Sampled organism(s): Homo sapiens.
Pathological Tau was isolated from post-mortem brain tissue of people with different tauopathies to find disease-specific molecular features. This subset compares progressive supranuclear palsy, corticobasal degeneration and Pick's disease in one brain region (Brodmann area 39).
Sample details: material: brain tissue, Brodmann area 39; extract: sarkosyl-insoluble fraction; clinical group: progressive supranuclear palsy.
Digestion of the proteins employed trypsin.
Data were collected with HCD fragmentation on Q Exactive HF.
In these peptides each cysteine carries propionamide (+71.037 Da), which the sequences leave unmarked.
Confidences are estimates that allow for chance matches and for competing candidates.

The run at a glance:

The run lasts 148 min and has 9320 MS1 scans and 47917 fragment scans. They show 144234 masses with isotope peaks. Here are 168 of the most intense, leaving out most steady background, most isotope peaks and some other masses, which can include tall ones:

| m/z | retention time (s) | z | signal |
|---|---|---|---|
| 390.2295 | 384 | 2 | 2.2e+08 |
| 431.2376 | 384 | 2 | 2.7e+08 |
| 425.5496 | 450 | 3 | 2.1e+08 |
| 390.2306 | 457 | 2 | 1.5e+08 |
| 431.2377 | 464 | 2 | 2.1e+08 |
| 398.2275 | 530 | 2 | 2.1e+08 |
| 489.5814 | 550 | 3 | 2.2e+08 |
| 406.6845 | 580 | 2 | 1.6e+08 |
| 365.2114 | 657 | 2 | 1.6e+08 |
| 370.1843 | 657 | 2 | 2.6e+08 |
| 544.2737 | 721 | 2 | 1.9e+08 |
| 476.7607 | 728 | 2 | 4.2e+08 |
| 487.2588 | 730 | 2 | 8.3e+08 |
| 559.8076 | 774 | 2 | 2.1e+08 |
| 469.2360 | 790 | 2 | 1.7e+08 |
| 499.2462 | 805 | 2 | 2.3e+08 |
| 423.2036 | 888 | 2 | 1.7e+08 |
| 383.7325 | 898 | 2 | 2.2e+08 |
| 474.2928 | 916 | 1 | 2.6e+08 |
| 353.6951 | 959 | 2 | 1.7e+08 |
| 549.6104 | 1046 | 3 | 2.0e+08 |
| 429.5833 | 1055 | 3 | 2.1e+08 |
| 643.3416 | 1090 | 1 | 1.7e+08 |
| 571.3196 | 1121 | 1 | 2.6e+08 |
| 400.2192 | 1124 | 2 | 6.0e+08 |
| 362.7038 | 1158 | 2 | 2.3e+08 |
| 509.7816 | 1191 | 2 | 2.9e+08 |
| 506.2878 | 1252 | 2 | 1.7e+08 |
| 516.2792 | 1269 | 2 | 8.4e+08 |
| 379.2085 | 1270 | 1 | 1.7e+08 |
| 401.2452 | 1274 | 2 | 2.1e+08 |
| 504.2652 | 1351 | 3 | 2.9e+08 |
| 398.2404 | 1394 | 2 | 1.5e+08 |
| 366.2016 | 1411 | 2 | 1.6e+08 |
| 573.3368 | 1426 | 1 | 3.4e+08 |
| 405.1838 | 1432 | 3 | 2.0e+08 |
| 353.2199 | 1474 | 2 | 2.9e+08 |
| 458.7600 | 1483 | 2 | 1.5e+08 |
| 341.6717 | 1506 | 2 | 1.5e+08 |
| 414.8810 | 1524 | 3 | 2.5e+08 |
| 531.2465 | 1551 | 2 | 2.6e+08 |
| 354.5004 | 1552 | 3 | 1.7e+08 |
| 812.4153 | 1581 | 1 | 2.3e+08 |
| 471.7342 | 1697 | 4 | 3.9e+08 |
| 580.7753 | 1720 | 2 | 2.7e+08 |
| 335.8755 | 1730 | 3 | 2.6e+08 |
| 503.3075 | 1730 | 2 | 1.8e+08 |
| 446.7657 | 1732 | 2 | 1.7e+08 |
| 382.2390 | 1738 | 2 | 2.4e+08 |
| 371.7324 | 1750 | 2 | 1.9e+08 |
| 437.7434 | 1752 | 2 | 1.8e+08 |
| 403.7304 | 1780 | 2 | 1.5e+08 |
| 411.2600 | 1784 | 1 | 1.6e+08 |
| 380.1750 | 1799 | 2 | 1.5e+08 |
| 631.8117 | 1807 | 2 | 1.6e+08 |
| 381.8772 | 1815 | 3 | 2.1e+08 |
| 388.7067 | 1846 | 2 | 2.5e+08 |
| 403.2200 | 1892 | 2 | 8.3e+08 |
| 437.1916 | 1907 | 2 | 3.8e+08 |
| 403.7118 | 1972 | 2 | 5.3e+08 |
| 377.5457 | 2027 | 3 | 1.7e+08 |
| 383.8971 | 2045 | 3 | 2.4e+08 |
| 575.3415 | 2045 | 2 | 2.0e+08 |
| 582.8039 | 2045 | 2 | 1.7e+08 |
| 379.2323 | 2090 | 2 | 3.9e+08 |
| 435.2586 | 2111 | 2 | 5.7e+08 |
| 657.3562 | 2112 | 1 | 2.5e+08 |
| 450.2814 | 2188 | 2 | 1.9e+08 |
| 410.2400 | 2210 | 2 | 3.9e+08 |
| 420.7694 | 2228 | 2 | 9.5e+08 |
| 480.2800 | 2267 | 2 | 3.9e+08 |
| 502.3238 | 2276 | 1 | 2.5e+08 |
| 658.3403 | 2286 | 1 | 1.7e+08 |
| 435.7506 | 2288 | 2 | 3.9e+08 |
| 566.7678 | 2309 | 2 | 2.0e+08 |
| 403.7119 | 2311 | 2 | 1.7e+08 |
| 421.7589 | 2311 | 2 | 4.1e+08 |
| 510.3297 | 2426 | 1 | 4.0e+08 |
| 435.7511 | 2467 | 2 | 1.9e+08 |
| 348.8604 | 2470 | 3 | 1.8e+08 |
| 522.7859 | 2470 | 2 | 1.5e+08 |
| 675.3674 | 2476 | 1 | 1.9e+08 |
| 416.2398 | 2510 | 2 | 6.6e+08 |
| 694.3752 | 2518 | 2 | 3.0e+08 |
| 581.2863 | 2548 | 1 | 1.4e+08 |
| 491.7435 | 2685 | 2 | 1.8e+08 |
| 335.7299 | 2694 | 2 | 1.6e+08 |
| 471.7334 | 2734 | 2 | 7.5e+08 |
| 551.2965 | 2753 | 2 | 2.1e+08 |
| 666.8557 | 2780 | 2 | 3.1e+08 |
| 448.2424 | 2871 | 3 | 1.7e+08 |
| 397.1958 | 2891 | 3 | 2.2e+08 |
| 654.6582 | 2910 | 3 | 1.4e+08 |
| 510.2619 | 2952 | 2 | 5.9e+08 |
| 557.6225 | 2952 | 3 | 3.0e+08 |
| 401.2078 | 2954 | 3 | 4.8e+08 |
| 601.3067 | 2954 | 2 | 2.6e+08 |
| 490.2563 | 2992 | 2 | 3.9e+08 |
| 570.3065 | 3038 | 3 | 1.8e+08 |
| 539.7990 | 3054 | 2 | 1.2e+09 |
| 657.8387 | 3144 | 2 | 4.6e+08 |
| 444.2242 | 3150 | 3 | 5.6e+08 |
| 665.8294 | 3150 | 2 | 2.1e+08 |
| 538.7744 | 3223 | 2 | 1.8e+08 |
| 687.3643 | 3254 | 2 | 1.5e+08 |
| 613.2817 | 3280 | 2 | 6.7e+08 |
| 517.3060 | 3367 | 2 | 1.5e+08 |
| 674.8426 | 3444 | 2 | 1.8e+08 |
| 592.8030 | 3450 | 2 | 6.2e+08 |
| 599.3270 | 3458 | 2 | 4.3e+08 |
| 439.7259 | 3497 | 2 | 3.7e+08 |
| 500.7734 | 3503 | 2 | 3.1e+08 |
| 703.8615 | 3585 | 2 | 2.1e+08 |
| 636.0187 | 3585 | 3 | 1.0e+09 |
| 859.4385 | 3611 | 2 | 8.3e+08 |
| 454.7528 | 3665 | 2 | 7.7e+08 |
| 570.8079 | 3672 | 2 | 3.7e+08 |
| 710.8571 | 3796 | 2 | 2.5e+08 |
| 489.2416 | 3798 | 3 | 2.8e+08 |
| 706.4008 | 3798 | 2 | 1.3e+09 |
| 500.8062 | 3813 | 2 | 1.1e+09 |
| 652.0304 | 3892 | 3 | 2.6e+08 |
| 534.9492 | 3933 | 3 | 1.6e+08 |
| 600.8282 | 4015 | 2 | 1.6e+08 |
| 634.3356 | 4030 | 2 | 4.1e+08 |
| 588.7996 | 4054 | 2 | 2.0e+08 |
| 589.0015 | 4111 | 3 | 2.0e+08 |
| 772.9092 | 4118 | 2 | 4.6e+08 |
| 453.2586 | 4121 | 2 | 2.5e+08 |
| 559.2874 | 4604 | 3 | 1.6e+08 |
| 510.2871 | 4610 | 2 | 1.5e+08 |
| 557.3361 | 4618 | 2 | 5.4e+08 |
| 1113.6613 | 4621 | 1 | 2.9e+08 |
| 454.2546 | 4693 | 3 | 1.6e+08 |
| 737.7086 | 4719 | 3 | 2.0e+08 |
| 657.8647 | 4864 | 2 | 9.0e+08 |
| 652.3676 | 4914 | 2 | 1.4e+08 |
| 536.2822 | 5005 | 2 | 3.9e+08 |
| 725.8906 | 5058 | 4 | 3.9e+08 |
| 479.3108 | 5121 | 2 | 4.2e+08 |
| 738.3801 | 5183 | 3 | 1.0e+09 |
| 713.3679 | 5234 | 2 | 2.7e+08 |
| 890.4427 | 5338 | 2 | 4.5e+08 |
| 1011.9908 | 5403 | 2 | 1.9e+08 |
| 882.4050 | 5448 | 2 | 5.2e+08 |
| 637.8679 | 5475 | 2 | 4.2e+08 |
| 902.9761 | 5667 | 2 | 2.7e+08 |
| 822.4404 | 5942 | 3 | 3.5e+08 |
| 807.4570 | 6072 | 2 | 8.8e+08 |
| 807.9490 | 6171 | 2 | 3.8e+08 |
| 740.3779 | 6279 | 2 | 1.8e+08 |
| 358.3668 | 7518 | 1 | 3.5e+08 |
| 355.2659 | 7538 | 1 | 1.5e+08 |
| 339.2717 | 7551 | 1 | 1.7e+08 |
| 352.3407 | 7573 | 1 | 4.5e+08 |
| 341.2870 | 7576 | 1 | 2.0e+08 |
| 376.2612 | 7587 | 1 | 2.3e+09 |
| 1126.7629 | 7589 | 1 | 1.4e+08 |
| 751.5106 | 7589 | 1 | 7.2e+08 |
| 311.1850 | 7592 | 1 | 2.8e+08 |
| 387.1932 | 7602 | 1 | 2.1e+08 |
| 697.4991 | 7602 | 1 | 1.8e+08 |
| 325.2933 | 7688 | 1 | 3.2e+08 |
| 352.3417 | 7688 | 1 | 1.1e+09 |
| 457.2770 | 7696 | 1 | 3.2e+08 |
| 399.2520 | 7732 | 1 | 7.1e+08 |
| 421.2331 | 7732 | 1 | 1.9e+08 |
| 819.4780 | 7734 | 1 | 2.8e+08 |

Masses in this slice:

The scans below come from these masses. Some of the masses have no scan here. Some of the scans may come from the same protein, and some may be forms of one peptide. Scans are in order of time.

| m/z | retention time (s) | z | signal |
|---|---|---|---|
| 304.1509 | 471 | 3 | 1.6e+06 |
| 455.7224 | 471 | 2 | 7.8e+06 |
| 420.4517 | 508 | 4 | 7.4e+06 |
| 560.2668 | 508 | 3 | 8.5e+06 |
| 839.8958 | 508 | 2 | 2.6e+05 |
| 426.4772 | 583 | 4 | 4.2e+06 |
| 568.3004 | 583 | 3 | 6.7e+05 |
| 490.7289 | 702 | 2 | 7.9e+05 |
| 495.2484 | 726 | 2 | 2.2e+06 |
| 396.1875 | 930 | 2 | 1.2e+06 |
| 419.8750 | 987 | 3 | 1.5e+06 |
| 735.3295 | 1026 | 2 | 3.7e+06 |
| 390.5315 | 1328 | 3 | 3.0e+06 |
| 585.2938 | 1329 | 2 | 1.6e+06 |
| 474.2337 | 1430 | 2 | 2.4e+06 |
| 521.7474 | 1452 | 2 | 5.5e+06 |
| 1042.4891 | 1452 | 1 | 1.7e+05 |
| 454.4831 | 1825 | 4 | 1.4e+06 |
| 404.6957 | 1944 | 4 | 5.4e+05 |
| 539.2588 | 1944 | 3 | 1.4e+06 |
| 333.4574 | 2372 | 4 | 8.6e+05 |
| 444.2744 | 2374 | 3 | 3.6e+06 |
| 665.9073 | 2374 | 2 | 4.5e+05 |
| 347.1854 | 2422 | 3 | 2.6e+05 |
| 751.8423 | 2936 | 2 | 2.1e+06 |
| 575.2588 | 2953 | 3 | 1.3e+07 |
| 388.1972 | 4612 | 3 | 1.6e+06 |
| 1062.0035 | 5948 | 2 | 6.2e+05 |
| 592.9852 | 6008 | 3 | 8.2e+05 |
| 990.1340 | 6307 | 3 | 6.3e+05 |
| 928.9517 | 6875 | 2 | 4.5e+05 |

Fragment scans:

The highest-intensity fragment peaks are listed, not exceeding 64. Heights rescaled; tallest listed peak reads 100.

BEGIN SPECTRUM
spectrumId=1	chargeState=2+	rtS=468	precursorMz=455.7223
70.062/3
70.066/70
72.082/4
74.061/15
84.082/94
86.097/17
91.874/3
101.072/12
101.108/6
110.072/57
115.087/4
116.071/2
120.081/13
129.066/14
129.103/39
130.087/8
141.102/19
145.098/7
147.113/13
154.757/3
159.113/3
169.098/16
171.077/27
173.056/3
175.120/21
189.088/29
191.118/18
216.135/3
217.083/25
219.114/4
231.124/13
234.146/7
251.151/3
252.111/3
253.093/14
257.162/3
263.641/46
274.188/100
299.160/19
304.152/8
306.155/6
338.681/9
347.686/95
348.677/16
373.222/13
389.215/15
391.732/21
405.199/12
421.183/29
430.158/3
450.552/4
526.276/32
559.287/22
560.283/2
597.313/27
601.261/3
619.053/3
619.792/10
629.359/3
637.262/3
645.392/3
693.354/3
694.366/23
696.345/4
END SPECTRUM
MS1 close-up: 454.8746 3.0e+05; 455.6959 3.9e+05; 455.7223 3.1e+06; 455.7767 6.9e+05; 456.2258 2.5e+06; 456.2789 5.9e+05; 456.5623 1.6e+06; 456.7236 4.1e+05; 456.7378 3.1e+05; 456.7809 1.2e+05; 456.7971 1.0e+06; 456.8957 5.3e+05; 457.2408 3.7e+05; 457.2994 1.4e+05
Candidates:
* TDPAHDVR (99%)
Protein: Collagen alpha-1(VI) chain (COL6A1, P12109)
Matched peaks: 274.188: y2, 347.686: y6^2, 70.066: imm(P), 110.072: imm(H), 263.641: y4^2, 526.276: y4, 421.183: internal DPAH, 189.088: a2, 597.313: y5, 217.083: b2, 694.366: y6, 175.120: y1, 141.102: internal PA-CO, 299.160: y5^2, 169.098: internal PA, 389.215: y3, 74.061: a1, 253.093: internal HD, 405.199: y7^2, 338.681: y6-H2O^2, 306.155: internal PAH, 72.082: imm(V), 257.162: y2-NH3, 637.262: b6

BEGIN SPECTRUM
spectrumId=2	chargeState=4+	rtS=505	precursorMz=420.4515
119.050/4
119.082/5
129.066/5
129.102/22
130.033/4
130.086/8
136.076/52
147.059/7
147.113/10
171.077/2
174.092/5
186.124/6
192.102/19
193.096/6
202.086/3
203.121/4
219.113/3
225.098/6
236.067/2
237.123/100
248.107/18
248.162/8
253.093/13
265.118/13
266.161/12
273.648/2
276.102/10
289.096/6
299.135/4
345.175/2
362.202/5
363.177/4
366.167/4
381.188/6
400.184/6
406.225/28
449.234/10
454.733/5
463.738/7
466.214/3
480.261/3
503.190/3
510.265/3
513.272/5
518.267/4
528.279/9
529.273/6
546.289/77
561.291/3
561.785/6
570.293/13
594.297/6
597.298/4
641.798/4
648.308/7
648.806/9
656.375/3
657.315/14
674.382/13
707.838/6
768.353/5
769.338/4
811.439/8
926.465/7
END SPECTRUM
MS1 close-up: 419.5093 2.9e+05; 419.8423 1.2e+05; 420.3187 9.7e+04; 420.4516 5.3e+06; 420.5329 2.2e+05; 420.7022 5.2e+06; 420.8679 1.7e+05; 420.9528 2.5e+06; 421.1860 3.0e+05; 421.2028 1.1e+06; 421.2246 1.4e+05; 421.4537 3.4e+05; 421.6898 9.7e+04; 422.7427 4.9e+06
Candidates:
* TYTCNVDHKPSNTK (99%)
Protein: Immunoglobulin heavy constant gamma 2 (IGHG2, P01859) (or a close relative)
Matched peaks: 237.123: a2, 546.289: y5, 136.076: imm(Y), 406.225: y7^2, 129.102: y1-H2O, 248.107: internal TC-CO, 657.315: y11^2, 570.293: y10^2, 674.382: y6, 265.118: b2, 253.093: internal DH, 266.161: internal HK, 276.102: internal TC, 449.234: y4, 147.113: y1, 648.806: y11-NH3^2, 528.279: y5-H2O, 811.439: y7, 130.086: y1-NH3, 248.162: y2, 648.308: y11-H2O^2, 463.738: y8^2, 926.465: y8, 289.096: internal CN, 400.184: internal PSNT, 707.838: y12^2, 225.098: internal DH-CO, 381.188: internal DHK, 561.785: y10-NH3^2, 362.202: y3, 454.733: y8-H2O^2, 513.272: y9^2, 366.167: b3, 299.135: internal PSN, 656.375: y6-H2O, 503.190: internal CNVD, 561.291: y10-H2O^2, 273.648: y5^2, 345.175: y3-NH3

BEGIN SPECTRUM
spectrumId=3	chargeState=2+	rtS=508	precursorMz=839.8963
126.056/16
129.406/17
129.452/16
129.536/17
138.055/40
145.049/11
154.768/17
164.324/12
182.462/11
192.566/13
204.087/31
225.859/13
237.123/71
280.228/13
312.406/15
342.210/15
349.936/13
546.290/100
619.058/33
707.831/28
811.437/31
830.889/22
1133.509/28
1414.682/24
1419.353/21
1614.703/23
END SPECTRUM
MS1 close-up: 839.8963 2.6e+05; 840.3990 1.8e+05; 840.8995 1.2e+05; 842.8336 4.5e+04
Candidates:
* TYTCNVDHKPSNTK (60%)
* another sequence or form (40%)
Protein: Immunoglobulin heavy constant gamma 2 (IGHG2, P01859) (or a close relative), if the peptide is right
Matched peaks: 546.290: y5, 237.123: a2, 811.437: y7, 1133.509: b9, 1414.682: y12, 830.889: p-H2O^2

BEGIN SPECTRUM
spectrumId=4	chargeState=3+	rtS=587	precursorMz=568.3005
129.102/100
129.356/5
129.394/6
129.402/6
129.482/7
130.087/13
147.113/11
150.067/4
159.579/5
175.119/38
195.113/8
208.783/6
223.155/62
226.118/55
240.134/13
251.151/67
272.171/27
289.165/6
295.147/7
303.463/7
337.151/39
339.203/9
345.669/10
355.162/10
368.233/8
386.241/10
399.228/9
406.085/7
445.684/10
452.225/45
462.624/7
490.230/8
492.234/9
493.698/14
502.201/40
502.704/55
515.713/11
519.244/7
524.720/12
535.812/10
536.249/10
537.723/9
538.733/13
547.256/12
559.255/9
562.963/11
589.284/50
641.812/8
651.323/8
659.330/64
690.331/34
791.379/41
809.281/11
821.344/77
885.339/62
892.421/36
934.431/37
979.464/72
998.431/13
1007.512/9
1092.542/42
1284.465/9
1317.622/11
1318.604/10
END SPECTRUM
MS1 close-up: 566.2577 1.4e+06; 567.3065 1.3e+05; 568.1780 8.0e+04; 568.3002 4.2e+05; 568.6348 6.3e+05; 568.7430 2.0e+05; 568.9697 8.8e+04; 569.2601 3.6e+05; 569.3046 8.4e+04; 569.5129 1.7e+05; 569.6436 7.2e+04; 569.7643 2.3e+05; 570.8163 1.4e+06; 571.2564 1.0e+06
Candidates:
* KKEPQISTTTHYNR (99%)
Protein: Receptor-type tyrosine-protein phosphatase zeta (PTPRZ1, P23471)
Matched peaks: 129.102: b2^2, 979.464: y8, 659.330: y11^2, 226.118: internal PQ, 589.284: y4, 452.225: y3, 1092.542: y9, 791.379: y6, 337.151: y5-NH3^2, 175.119: y1, 892.421: y7, 690.331: y5, 345.669: y5^2, 386.241: b3, 355.162: internal EPQ, 339.203: internal PQI, 368.233: b3-H2O, 490.230: y8^2, 295.147: y4^2, 289.165: y2

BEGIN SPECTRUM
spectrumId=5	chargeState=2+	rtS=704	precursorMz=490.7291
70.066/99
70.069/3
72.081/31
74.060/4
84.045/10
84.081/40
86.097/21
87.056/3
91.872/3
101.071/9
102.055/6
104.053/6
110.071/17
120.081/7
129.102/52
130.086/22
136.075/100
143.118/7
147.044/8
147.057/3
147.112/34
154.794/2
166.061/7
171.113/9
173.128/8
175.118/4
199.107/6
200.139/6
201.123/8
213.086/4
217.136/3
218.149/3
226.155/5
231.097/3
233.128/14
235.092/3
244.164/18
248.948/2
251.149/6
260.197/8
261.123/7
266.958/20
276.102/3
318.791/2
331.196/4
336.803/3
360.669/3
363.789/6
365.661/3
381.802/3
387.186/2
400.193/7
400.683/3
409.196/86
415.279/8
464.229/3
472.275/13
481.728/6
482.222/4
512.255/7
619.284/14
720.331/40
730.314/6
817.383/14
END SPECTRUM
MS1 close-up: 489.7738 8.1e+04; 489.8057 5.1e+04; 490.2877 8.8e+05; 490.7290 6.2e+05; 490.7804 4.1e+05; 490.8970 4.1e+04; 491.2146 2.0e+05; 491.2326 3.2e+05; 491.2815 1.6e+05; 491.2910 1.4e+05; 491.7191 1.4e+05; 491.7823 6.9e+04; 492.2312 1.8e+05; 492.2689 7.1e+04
Candidates:
* YPTCNSPK (99%)
Protein: Receptor-type tyrosine-protein phosphatase zeta (PTPRZ1, P23471)
Matched peaks: 136.075: imm(Y), 70.066: imm(P), 409.196: y7^2, 129.102: y1-H2O, 84.081: imm(K-NH3), 720.331: y6, 147.112: y1, 130.086: y1-NH3, 244.164: y2, 233.128: a2, 619.284: y5, 817.383: y7, 171.113: internal PT-CO, 400.193: y7-H2O^2, 261.123: b2, 199.107: internal PT, 226.155: y2-H2O, 74.060: imm(T), 331.196: y3, 87.056: imm(N), 276.102: internal TC, 360.669: y6^2, 400.683: y7-NH3^2

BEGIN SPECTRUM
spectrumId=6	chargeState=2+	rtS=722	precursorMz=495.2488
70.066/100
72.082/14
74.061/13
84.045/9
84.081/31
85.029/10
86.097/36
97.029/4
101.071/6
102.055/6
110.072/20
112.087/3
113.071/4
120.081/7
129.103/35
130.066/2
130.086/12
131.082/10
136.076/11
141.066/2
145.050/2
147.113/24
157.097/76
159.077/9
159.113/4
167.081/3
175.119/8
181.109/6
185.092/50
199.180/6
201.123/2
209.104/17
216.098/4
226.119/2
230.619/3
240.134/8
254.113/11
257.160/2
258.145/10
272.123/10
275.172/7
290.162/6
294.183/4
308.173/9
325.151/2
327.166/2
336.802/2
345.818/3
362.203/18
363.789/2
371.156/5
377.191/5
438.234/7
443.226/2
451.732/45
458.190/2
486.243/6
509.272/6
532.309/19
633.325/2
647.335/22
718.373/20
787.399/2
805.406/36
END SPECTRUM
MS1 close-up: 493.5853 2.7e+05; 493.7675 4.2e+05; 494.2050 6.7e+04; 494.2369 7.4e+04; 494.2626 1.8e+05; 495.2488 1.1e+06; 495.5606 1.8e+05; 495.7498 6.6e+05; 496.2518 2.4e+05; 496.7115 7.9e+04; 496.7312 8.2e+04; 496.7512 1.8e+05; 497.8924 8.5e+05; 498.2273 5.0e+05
Candidates:
* SPSAN(deam)GLSQK (99%)
Protein: Receptor-type tyrosine-protein phosphatase zeta (PTPRZ1, P23471)
Matched peaks: 70.066: imm(P), 157.097: a2, 185.092: b2, 451.732: y9^2, 805.406: y8, 86.097: imm(L/I), 129.103: y1-H2O, 84.081: imm(K-NH3), 147.113: y1, 647.335: y6, 718.373: y7, 532.309: y5, 362.203: y3, 130.086: y1-NH3, 254.113: b3-H2O, 272.123: b3, 258.145: y2-NH3, 131.082: internal SA-CO, 84.045: imm(Q-NH3), 159.077: internal SA, 275.172: y2, 486.243: p-H2O^2, 101.071: imm(Q), 371.156: internal PSAN(deam), 216.098: internal SQ, 167.081: b2-H2O, 325.151: b4-H2O, 787.399: y8-H2O, 257.160: y2-H2O, 201.123: internal LS, 458.190: b5, 141.066: internal SA-H2O

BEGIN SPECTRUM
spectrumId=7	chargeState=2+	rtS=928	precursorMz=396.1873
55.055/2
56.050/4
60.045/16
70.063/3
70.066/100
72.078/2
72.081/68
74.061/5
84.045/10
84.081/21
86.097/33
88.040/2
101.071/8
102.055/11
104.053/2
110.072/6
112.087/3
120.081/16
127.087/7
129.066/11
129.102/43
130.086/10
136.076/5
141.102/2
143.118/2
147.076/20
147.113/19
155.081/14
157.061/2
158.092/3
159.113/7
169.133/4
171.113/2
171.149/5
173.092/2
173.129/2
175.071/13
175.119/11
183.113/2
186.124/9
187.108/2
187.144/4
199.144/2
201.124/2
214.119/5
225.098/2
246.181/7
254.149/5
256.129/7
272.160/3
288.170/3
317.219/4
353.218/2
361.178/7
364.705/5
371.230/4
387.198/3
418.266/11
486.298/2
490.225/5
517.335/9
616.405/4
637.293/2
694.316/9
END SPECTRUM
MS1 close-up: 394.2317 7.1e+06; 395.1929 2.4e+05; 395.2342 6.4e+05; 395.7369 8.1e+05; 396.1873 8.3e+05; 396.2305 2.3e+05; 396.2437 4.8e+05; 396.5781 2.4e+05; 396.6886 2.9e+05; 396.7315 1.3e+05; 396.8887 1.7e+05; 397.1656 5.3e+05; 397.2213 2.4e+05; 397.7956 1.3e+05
Candidates:
* PGFEGER (75%)
* another sequence or form (25%)
Protein: Collagen alpha-1(VI) chain (COL6A1, P12109), if the peptide is right
Matched peaks: 70.066: imm(P), 120.081: imm(F), 155.081: b2, 175.119: y1, 102.055: imm(E), 84.045: imm(E-H2O), 694.316: y6, 127.087: a2, 361.178: y3, 490.225: y4, 112.087: imm(R-NH3), 158.092: y1-NH3, 637.293: y5

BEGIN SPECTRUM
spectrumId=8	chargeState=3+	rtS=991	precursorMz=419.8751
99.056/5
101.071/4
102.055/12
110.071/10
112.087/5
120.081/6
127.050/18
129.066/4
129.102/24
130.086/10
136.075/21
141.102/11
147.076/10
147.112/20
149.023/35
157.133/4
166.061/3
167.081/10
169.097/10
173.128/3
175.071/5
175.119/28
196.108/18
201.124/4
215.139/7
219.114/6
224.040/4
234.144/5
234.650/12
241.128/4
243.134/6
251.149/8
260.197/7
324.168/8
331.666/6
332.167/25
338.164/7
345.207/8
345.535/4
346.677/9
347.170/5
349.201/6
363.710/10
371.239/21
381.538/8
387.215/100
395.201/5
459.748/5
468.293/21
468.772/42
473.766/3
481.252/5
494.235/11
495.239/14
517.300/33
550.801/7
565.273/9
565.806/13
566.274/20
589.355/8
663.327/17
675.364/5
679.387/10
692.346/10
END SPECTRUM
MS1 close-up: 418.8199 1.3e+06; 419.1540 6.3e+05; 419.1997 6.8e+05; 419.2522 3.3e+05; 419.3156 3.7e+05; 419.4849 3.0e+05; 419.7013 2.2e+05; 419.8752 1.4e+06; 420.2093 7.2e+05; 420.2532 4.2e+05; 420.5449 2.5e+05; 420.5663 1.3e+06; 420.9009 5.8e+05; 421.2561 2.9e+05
Candidates: unidentified

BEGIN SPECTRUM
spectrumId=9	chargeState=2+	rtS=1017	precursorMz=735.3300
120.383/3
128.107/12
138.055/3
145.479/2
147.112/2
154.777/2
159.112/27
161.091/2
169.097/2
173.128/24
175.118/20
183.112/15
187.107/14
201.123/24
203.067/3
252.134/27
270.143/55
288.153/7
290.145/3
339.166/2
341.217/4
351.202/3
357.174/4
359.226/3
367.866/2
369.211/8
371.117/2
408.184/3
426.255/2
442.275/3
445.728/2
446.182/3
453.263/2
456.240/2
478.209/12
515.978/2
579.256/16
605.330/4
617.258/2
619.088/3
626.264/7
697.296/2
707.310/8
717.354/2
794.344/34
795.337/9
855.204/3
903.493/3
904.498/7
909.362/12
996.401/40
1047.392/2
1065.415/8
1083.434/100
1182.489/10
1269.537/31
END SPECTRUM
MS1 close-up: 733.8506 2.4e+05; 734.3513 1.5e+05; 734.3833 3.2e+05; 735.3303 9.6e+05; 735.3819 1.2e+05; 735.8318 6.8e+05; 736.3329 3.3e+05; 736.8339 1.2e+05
Candidates:
* VTSVSSDSQTGMDR (99%)
Protein: Receptor-type tyrosine-protein phosphatase zeta (PTPRZ1, P23471)
Matched peaks: 1083.434: y10, 270.143: b3-H2O, 996.401: y9, 794.344: y7, 1269.537: y12, 159.112: internal SV-CO, 173.128: a2, 201.123: b2, 175.118: y1, 579.256: y5, 183.112: b2-H2O, 187.107: internal SV, 478.209: y4, 909.362: y8, 1182.489: y11, 369.211: b4-H2O, 707.310: y6, 1065.415: y10-H2O, 288.153: b3, 626.264: y12-H2O^2, 446.182: y8-H2O^2, 290.145: y2, 203.067: internal SD, 456.240: b5-H2O, 169.097: internal SV-H2O

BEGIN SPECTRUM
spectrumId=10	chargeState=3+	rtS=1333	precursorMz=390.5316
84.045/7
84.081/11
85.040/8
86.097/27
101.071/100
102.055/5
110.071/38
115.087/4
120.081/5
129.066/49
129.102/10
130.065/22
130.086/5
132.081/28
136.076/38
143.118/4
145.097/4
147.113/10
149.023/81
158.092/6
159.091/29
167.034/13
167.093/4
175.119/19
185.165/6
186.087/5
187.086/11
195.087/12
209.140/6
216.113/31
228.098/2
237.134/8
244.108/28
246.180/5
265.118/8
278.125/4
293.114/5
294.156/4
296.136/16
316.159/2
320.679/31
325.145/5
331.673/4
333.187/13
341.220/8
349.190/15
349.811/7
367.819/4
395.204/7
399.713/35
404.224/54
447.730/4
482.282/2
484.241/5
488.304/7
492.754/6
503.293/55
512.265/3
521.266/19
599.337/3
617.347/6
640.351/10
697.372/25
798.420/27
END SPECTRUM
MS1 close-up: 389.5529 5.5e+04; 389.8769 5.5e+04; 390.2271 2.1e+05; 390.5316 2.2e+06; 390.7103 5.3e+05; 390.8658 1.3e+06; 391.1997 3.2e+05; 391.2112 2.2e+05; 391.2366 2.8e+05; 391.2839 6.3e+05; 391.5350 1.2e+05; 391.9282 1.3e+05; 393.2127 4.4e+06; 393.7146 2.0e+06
Candidates:
* GAGWTGHVAGTR (99%)
Protein: Nicotinate-nucleotide pyrophosphorylase [carboxylating] (QPRT, Q15274)
Matched peaks: 101.071: a2, 503.293: y5, 404.224: y4, 129.066: b2, 110.071: imm(H), 399.713: y8^2, 216.113: internal GW-CO, 320.679: y6^2, 159.091: imm(W), 244.108: internal GW, 798.420: y8, 697.372: y7, 175.119: y1, 521.266: y10^2, 296.136: internal TGH, 349.190: y7^2, 333.187: y3, 195.087: internal GH, 640.351: y6, 237.134: internal HV, 395.204: internal TGHV, 492.754: y9^2, 158.092: a3, 209.140: internal HV-CO, 186.087: b3, 484.241: y9-NH3^2, 325.145: b7-H2O^2, 278.125: internal TGH-H2O, 294.156: internal GHV, 167.093: internal GH-CO, 316.159: y3-NH3

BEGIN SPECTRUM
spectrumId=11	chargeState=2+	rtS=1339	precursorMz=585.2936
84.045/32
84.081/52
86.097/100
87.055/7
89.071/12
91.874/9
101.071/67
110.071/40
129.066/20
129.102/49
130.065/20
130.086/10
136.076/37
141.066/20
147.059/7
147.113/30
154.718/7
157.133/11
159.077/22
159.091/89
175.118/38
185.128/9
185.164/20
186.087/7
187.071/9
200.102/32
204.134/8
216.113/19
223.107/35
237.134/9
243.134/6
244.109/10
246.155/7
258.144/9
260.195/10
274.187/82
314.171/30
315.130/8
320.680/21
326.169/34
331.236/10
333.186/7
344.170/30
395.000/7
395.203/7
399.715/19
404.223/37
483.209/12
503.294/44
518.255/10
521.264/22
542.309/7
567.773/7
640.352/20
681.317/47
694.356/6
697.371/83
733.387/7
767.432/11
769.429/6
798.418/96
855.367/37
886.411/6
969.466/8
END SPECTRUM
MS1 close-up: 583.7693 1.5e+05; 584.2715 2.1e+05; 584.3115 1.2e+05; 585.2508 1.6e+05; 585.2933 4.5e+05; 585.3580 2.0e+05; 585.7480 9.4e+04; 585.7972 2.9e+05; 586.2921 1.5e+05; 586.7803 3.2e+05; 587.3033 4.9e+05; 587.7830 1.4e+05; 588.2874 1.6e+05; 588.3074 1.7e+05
Same neutral mass as scan 10, at another charge and at about the same time. Recurring here: scan 10's y4, y5, y6, y6^2, y7, y8, y8^2 and y10^2.
Candidates:
* GAGWTGHVAGTR (99%)
Protein: Nicotinate-nucleotide pyrophosphorylase [carboxylating] (QPRT, Q15274)
Matched peaks: 798.418: y8, 159.091: imm(W), 697.371: y7, 101.071: a2, 503.294: y5, 110.071: imm(H), 175.118: y1, 404.223: y4, 521.264: y10^2, 320.680: y6^2, 129.066: b2, 640.352: y6, 399.715: y8^2, 333.186: y3, 186.087: b3, 395.203: internal TGHV

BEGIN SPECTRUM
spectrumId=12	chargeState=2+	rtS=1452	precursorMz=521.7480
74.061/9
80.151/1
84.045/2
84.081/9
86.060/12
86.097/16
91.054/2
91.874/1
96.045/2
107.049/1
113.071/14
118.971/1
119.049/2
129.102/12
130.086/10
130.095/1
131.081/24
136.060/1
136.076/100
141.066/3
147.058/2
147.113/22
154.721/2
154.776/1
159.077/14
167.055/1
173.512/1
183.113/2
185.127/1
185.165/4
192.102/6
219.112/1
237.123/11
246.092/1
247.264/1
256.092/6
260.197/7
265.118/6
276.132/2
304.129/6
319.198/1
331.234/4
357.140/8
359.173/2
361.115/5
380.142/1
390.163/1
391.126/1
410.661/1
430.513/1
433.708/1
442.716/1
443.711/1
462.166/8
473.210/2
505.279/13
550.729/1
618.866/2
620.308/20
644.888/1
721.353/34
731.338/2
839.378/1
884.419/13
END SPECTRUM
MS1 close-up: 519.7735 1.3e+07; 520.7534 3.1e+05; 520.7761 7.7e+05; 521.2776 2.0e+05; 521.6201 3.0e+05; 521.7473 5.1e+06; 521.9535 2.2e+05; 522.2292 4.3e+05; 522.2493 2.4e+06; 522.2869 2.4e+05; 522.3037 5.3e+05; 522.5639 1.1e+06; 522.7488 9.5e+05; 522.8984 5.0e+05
Candidates:
* GTYTDCAIK (99%)
Protein: Collagen alpha-1(VI) chain (COL6A1, P12109)
Matched peaks: 136.076: imm(Y), 721.353: y6, 131.081: a2, 147.113: y1, 620.308: y5, 86.097: imm(L/I), 159.077: b2, 505.279: y4, 884.419: y7, 129.102: y1-H2O, 237.123: internal TY-CO, 130.086: y1-NH3, 84.081: imm(K-NH3), 74.061: imm(T), 462.166: internal TDCA, 260.197: y2, 304.129: b3-H2O, 265.118: internal TY, 361.115: internal DCA, 331.234: y3, 141.066: b2-H2O, 359.173: internal CAI, 442.716: y7^2, 185.127: internal AI, 391.126: internal TDC, 433.708: y7-H2O^2, 380.142: internal YTD, 246.092: internal CA

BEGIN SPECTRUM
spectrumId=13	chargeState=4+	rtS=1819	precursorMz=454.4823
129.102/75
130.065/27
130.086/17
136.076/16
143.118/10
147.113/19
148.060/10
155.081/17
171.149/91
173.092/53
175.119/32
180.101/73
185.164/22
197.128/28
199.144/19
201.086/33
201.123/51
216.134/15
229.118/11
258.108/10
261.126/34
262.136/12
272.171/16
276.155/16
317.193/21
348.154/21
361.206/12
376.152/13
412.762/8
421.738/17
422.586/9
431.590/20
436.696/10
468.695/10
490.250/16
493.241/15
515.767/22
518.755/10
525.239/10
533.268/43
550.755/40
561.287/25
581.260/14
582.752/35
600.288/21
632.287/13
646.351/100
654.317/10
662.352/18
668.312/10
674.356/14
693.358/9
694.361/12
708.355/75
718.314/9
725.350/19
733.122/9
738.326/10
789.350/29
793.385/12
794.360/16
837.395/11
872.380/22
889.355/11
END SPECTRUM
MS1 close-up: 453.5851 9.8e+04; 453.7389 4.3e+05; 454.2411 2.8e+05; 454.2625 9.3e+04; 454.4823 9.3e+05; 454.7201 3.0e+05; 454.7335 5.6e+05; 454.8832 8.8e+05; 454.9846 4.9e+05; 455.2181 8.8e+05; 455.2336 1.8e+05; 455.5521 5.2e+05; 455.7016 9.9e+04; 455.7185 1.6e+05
Candidates:
* GPLMMYISKM(ox)VPTSDK at M+1 (35%)
* another sequence or form (65%)
Protein: Elongation factor 2 (EEF2, P13639), if the peptide is right
Matched peaks: 646.351: y6, 708.355: y12^2, 129.102: y1-H2O, 561.287: y10^2, 147.113: y1, 155.081: b2, 130.086: y1-NH3, 136.076: imm(Y), 793.385: y7, 262.136: y2

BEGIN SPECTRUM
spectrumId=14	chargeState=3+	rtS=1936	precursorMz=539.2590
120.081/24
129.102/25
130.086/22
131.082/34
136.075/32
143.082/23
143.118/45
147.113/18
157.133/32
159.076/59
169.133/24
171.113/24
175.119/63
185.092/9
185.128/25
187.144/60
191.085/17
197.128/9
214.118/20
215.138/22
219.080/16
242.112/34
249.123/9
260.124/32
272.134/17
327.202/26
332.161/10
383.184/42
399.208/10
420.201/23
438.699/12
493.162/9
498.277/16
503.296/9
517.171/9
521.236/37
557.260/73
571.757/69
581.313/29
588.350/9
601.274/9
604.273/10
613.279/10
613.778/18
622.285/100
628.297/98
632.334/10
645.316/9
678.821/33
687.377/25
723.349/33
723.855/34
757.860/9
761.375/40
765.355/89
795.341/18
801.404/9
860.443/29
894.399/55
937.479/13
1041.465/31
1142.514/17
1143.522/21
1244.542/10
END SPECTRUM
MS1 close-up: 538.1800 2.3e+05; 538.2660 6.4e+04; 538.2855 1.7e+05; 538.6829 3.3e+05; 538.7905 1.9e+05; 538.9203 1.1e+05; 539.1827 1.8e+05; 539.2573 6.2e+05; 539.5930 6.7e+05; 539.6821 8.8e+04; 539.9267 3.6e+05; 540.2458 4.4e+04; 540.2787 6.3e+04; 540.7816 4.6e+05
Candidates:
* TGTITTFEHAHNMR (99%)
Protein: Elongation factor 2 (EEF2, P13639)
Matched peaks: 622.285: y10^2, 628.297: y5, 765.355: y6, 557.260: y4, 571.757: y9^2, 175.119: y1, 187.144: internal TI-CO, 159.076: b2, 894.399: y7, 383.184: y6^2, 521.236: y8^2, 242.112: b3-H2O, 131.082: a2, 678.821: y11^2, 260.124: b3, 1041.465: y8, 120.081: imm(F), 420.201: y3, 215.138: internal TI, 1143.522: y9+i, 1142.514: y9, 438.699: y7-H2O^2, 613.279: y10-H2O^2, 757.860: y13^2, 197.128: internal TI-H2O, 249.123: internal TF

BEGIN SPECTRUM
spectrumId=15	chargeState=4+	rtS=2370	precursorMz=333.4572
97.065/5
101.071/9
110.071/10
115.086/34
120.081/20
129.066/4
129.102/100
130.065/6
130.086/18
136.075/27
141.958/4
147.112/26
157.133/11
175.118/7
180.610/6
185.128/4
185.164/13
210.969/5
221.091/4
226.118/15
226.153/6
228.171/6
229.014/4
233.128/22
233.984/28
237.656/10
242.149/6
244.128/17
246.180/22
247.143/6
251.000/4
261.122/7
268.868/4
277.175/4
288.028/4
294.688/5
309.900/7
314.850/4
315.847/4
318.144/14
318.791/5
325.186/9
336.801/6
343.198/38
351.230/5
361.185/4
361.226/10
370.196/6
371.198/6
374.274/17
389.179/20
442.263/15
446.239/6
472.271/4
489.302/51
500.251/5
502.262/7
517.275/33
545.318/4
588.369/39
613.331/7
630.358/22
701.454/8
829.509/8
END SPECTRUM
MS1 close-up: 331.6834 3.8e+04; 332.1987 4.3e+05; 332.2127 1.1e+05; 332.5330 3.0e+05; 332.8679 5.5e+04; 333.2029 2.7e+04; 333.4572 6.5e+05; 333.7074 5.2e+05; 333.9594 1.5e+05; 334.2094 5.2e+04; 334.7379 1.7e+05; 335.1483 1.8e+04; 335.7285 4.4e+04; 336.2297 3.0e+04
Candidates:
* LKPYGALVDKVK (99%)
Protein: Collagen alpha-1(VI) chain (COL6A1, P12109)
Matched peaks: 129.102: y1-H2O, 489.302: y4, 588.369: y5, 343.198: internal VDK, 136.075: imm(Y), 147.112: y1, 630.358: b6, 246.180: y2, 389.179: internal PYGA, 130.086: y1-NH3, 374.274: y3, 442.263: internal VDKV, 318.144: internal PYG, 701.454: y6, 829.509: y8, 502.262: internal PYGAL, 613.331: b6-NH3, 228.171: y2-H2O, 242.149: internal GAL, 446.239: internal KPYG, 294.688: y5^2, 351.230: y6^2, 472.271: y4-NH3, 545.318: y10^2, 277.175: y8^3

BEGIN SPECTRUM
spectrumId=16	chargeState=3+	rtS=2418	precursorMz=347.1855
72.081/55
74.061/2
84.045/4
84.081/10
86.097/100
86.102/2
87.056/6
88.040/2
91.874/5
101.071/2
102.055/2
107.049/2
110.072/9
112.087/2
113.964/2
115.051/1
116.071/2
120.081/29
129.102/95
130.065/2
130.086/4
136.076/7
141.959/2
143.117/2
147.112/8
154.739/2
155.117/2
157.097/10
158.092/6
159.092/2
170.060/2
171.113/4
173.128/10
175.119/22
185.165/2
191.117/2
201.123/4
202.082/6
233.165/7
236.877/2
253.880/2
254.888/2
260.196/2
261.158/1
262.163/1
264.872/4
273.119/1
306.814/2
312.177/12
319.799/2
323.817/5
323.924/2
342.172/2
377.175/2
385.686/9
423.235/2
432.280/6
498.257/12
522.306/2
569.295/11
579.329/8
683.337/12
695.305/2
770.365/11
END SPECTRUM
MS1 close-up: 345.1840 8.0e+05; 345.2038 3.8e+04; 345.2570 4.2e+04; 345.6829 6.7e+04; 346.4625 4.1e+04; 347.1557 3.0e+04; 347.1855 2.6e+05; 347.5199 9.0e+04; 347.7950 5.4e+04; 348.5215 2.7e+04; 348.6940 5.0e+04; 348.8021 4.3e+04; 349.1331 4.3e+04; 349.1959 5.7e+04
Candidates:
* GVLSNAWHR (99%)
Protein: Sulfite oxidase, mitochondrial (SUOX, P51687)
Matched peaks: 86.097: imm(L/I), 129.102: a2, 72.081: imm(V), 175.119: y1, 498.257: y3, 683.337: y5, 312.177: y2, 770.365: y6, 569.295: y4, 157.097: b2, 173.128: internal LS-CO, 385.686: y6^2, 110.072: imm(H), 87.056: imm(N), 202.082: internal SN, 158.092: y1-NH3, 201.123: internal LS, 159.092: imm(W), 377.175: y6-NH3^2, 112.087: imm(R-NH3), 342.172: y5^2, 273.119: internal SNA

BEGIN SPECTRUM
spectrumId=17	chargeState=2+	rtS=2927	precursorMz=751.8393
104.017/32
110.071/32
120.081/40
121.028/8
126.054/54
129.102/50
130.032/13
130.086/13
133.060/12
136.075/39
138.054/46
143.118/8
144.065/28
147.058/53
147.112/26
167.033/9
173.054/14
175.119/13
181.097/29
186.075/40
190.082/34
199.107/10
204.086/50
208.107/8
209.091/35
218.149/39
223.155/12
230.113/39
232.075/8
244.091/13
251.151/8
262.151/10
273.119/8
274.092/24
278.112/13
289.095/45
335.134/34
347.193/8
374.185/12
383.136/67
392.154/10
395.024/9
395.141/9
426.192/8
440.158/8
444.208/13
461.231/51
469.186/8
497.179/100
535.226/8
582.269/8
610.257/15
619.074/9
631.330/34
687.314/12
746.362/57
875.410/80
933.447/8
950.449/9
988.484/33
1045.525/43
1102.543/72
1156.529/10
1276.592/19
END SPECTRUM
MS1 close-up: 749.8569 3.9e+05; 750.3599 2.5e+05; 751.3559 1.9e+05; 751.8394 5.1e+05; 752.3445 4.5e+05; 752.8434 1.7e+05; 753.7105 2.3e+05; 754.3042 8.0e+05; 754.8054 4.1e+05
Candidates:
* EPCGGLEDAVNEAK (90%)
Protein: Collagen alpha-1(VI) chain (COL6A1, P12109)
Matched peaks: 497.179: b5-H2O, 875.410: y8, 1102.543: y11, 383.136: b3-H2O, 746.362: y7, 461.231: y4, 129.102: y1-H2O, 289.095: internal CGG, 1045.525: y10, 218.149: y2, 209.091: b2-H2O, 631.330: y6, 988.484: y9, 147.112: y1, 1276.592: y12, 610.257: b6-H2O, 444.208: y4-NH3, 244.091: internal NE, 130.086: y1-NH3, 687.314: y13^2, 199.107: a2, 440.158: b4-H2O, 232.075: internal CG, 347.193: y3

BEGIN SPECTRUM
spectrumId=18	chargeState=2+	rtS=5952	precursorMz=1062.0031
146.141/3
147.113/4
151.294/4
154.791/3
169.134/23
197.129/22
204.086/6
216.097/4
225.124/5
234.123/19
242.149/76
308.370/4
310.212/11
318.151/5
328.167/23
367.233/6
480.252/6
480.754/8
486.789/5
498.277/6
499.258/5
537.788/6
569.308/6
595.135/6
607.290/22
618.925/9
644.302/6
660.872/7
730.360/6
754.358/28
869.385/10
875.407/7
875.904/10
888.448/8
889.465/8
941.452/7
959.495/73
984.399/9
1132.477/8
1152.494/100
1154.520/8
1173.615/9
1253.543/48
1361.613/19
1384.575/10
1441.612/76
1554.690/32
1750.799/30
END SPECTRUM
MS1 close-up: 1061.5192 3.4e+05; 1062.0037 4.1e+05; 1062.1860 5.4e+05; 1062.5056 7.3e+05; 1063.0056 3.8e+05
Candidates:
* LQMPVLGMTPADDFCQGTK (99%)
Protein: Dihydropyrimidinase-related protein 4 (DPYSL4, O14531)
Matched peaks: 1152.494: y10, 1441.612: y13, 242.149: b2, 1253.543: y11, 1554.690: y14, 1750.799: y16, 754.358: y6, 328.167: internal MPV, 169.134: internal PV-CO, 607.290: y5, 197.129: internal PV, 310.212: internal PVL, 875.904: y16^2, 869.385: y7, 1384.575: y12, 984.399: y8, 367.233: internal PVLG, 569.308: b5, 225.124: b2-NH3, 147.113: y1

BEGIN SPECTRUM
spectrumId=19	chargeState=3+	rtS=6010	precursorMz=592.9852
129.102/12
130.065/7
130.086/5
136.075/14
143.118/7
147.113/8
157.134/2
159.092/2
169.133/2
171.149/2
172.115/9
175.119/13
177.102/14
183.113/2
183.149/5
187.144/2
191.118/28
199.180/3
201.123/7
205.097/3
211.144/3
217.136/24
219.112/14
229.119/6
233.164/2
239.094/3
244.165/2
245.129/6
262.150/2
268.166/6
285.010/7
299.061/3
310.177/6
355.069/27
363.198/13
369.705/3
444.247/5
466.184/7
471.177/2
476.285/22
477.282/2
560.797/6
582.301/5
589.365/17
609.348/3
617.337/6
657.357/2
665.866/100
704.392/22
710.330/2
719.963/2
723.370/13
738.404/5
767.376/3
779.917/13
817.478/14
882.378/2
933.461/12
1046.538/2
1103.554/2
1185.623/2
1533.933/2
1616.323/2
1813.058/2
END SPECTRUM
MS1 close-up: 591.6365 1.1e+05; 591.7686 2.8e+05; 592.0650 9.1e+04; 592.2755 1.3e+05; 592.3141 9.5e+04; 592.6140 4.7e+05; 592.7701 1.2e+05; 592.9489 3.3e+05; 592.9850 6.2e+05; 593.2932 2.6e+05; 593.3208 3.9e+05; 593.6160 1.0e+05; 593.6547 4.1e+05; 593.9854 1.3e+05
Candidates:
* AFIDPLGLPDRPFYR (99%)
Protein: Glutamate carboxypeptidase 2 (FOLH1, Q04609) (or a close relative)
Matched peaks: 665.866: y11^2, 191.118: a2, 219.112: b2, 136.075: imm(Y), 779.917: y13^2, 723.370: y12^2, 175.119: y1, 933.461: y7-NH3, 201.123: internal ID-CO, 617.337: y10^2, 560.797: y9^2, 245.129: internal PF, 268.166: internal PLG, 229.119: internal ID, 183.149: internal PL-CO, 582.301: y4, 738.404: y5, 369.705: y5^2, 211.144: internal PL, 657.357: b6, 1103.554: y9-NH3, 1046.538: y8-NH3

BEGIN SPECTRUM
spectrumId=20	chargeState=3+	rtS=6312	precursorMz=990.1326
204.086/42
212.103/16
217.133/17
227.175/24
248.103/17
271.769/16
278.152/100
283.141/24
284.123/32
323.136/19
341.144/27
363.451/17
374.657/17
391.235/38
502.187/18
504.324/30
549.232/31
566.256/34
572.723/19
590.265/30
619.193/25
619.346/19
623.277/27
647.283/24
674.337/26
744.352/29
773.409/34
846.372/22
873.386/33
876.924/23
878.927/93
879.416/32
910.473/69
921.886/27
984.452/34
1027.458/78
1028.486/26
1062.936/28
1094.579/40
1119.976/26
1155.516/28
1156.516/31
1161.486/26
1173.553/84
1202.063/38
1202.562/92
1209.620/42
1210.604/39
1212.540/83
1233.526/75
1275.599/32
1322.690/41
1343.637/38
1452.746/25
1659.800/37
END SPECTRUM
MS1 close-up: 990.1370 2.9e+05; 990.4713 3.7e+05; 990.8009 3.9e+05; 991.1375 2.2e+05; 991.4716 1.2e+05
Candidates:
* GPEGPQGPP(ox)GHQGPP(ox)GPDECEILDIIMK (35%)
* another sequence or form (65%)
Protein: Collagen alpha-1(VI) chain (COL6A1, P12109), if the peptide is right
Matched peaks: 278.152: y2, 878.927: y15^2, 1202.562: y22^2+i, 1173.553: y21^2, 1212.540: b13, 1027.458: b11, 1202.063: y22^2, 391.235: y3, 1659.800: y14, 566.256: b6, 984.452: p-NH3^3, 284.123: b3, 549.232: b6-NH3, 1156.516: b12+i, 504.324: y4, 590.265: internal PP(ox)GHQG, 1155.516: b12, 623.277: b7, 341.144: b4, 227.175: internal IL, 283.141: internal GPQ, 846.372: b18^2, 619.346: y5, 323.136: b4-H2O

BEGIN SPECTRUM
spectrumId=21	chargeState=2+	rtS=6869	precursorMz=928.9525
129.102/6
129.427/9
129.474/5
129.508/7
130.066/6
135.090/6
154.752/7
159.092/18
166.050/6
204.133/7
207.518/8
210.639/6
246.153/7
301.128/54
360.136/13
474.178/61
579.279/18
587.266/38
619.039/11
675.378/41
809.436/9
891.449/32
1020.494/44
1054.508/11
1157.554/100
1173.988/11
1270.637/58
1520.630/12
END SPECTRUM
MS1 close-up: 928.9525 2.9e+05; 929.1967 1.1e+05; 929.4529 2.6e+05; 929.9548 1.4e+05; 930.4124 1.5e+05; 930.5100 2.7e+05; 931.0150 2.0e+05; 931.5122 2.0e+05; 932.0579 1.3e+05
Candidates:
* (ac)-MWNLLHETDSAVATAR (99%)
Protein: Glutamate carboxypeptidase 2 (FOLH1, Q04609)
Matched peaks: 1157.554: y11, 474.178: b3, 1270.637: y12, 301.128: internal WN, 1020.494: y10, 675.378: y7, 587.266: b4, 891.449: y9, 159.092: imm(W), 579.279: y11^2, 360.136: b2, 246.153: y2

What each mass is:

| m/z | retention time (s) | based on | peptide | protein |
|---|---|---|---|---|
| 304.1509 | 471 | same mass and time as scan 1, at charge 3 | TDPAHDVR | COL6A1 |
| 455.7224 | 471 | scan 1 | TDPAHDVR | COL6A1 |
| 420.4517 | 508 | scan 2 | TYTCNVDHKPSNTK | IGHG2 (or a close relative) |
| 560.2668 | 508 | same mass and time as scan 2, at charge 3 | TYTCNVDHKPSNTK | IGHG2 (or a close relative) |
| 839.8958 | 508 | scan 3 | TYTCNVDHKPSNTK (uncertain) | IGHG2 (or a close relative), if the peptide is right |
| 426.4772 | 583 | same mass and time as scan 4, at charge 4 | KKEPQISTTTHYNR | PTPRZ1 |
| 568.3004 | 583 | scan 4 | KKEPQISTTTHYNR | PTPRZ1 |
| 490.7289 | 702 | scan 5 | YPTCNSPK | PTPRZ1 |
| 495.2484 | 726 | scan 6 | SPSAN(deam)GLSQK | PTPRZ1 |
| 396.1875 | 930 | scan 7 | PGFEGER (uncertain) | COL6A1, if the peptide is right |
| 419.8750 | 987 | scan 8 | unknown | - |
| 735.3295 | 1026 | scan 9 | VTSVSSDSQTGMDR | PTPRZ1 |
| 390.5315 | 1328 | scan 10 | GAGWTGHVAGTR | QPRT |
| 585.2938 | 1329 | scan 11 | GAGWTGHVAGTR | QPRT |
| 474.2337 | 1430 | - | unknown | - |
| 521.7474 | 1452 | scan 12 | GTYTDCAIK | COL6A1 |
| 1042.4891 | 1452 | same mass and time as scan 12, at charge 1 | GTYTDCAIK | COL6A1 |
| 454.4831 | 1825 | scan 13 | GPLMMYISKM(ox)VPTSDK at M+1 (only a guess) | EEF2, if the peptide is right |
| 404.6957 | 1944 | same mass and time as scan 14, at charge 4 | TGTITTFEHAHNMR | EEF2 |
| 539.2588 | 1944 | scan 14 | TGTITTFEHAHNMR | EEF2 |
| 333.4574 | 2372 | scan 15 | LKPYGALVDKVK | COL6A1 |
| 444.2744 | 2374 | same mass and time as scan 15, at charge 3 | LKPYGALVDKVK | COL6A1 |
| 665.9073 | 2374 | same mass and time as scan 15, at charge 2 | LKPYGALVDKVK | COL6A1 |
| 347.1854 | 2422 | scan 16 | GVLSNAWHR | SUOX |
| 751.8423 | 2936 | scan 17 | EPCGGLEDAVNEAK | COL6A1 |
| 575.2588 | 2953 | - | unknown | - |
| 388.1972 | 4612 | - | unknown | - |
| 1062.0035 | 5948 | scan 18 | LQMPVLGMTPADDFCQGTK | DPYSL4 |
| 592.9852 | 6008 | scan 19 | AFIDPLGLPDRPFYR | FOLH1 (or a close relative) |
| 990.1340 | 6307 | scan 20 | GPEGPQGPP(ox)GHQGPP(ox)GPDECEILDIIMK (only a guess) | COL6A1, if the peptide is right |
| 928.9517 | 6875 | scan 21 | (ac)-MWNLLHETDSAVATAR | FOLH1 |

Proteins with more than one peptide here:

- Scans 1, 12, 15 and 17: 4 peptides of Collagen alpha-1(VI) chain (COL6A1, P12109). These scans cover residues 52-63, 126-134, 167-180 and 865-872 of its 1028 residues. Scans 7 and 20 may belong here too.
- Scans 4, 5, 6 and 9: 4 peptides of Receptor-type tyrosine-protein phosphatase zeta (PTPRZ1, P23471). These scans cover residues 53-60, 456-469, 1487-1500 and 1505-1514 of its 2315 residues.
- Scans 19 and 21: 2 peptides of Glutamate carboxypeptidase 2 (FOLH1, Q04609). These scans cover residues 1-16 and 674-688 of its 750 residues. 1 of the peptides could also come from a close relative.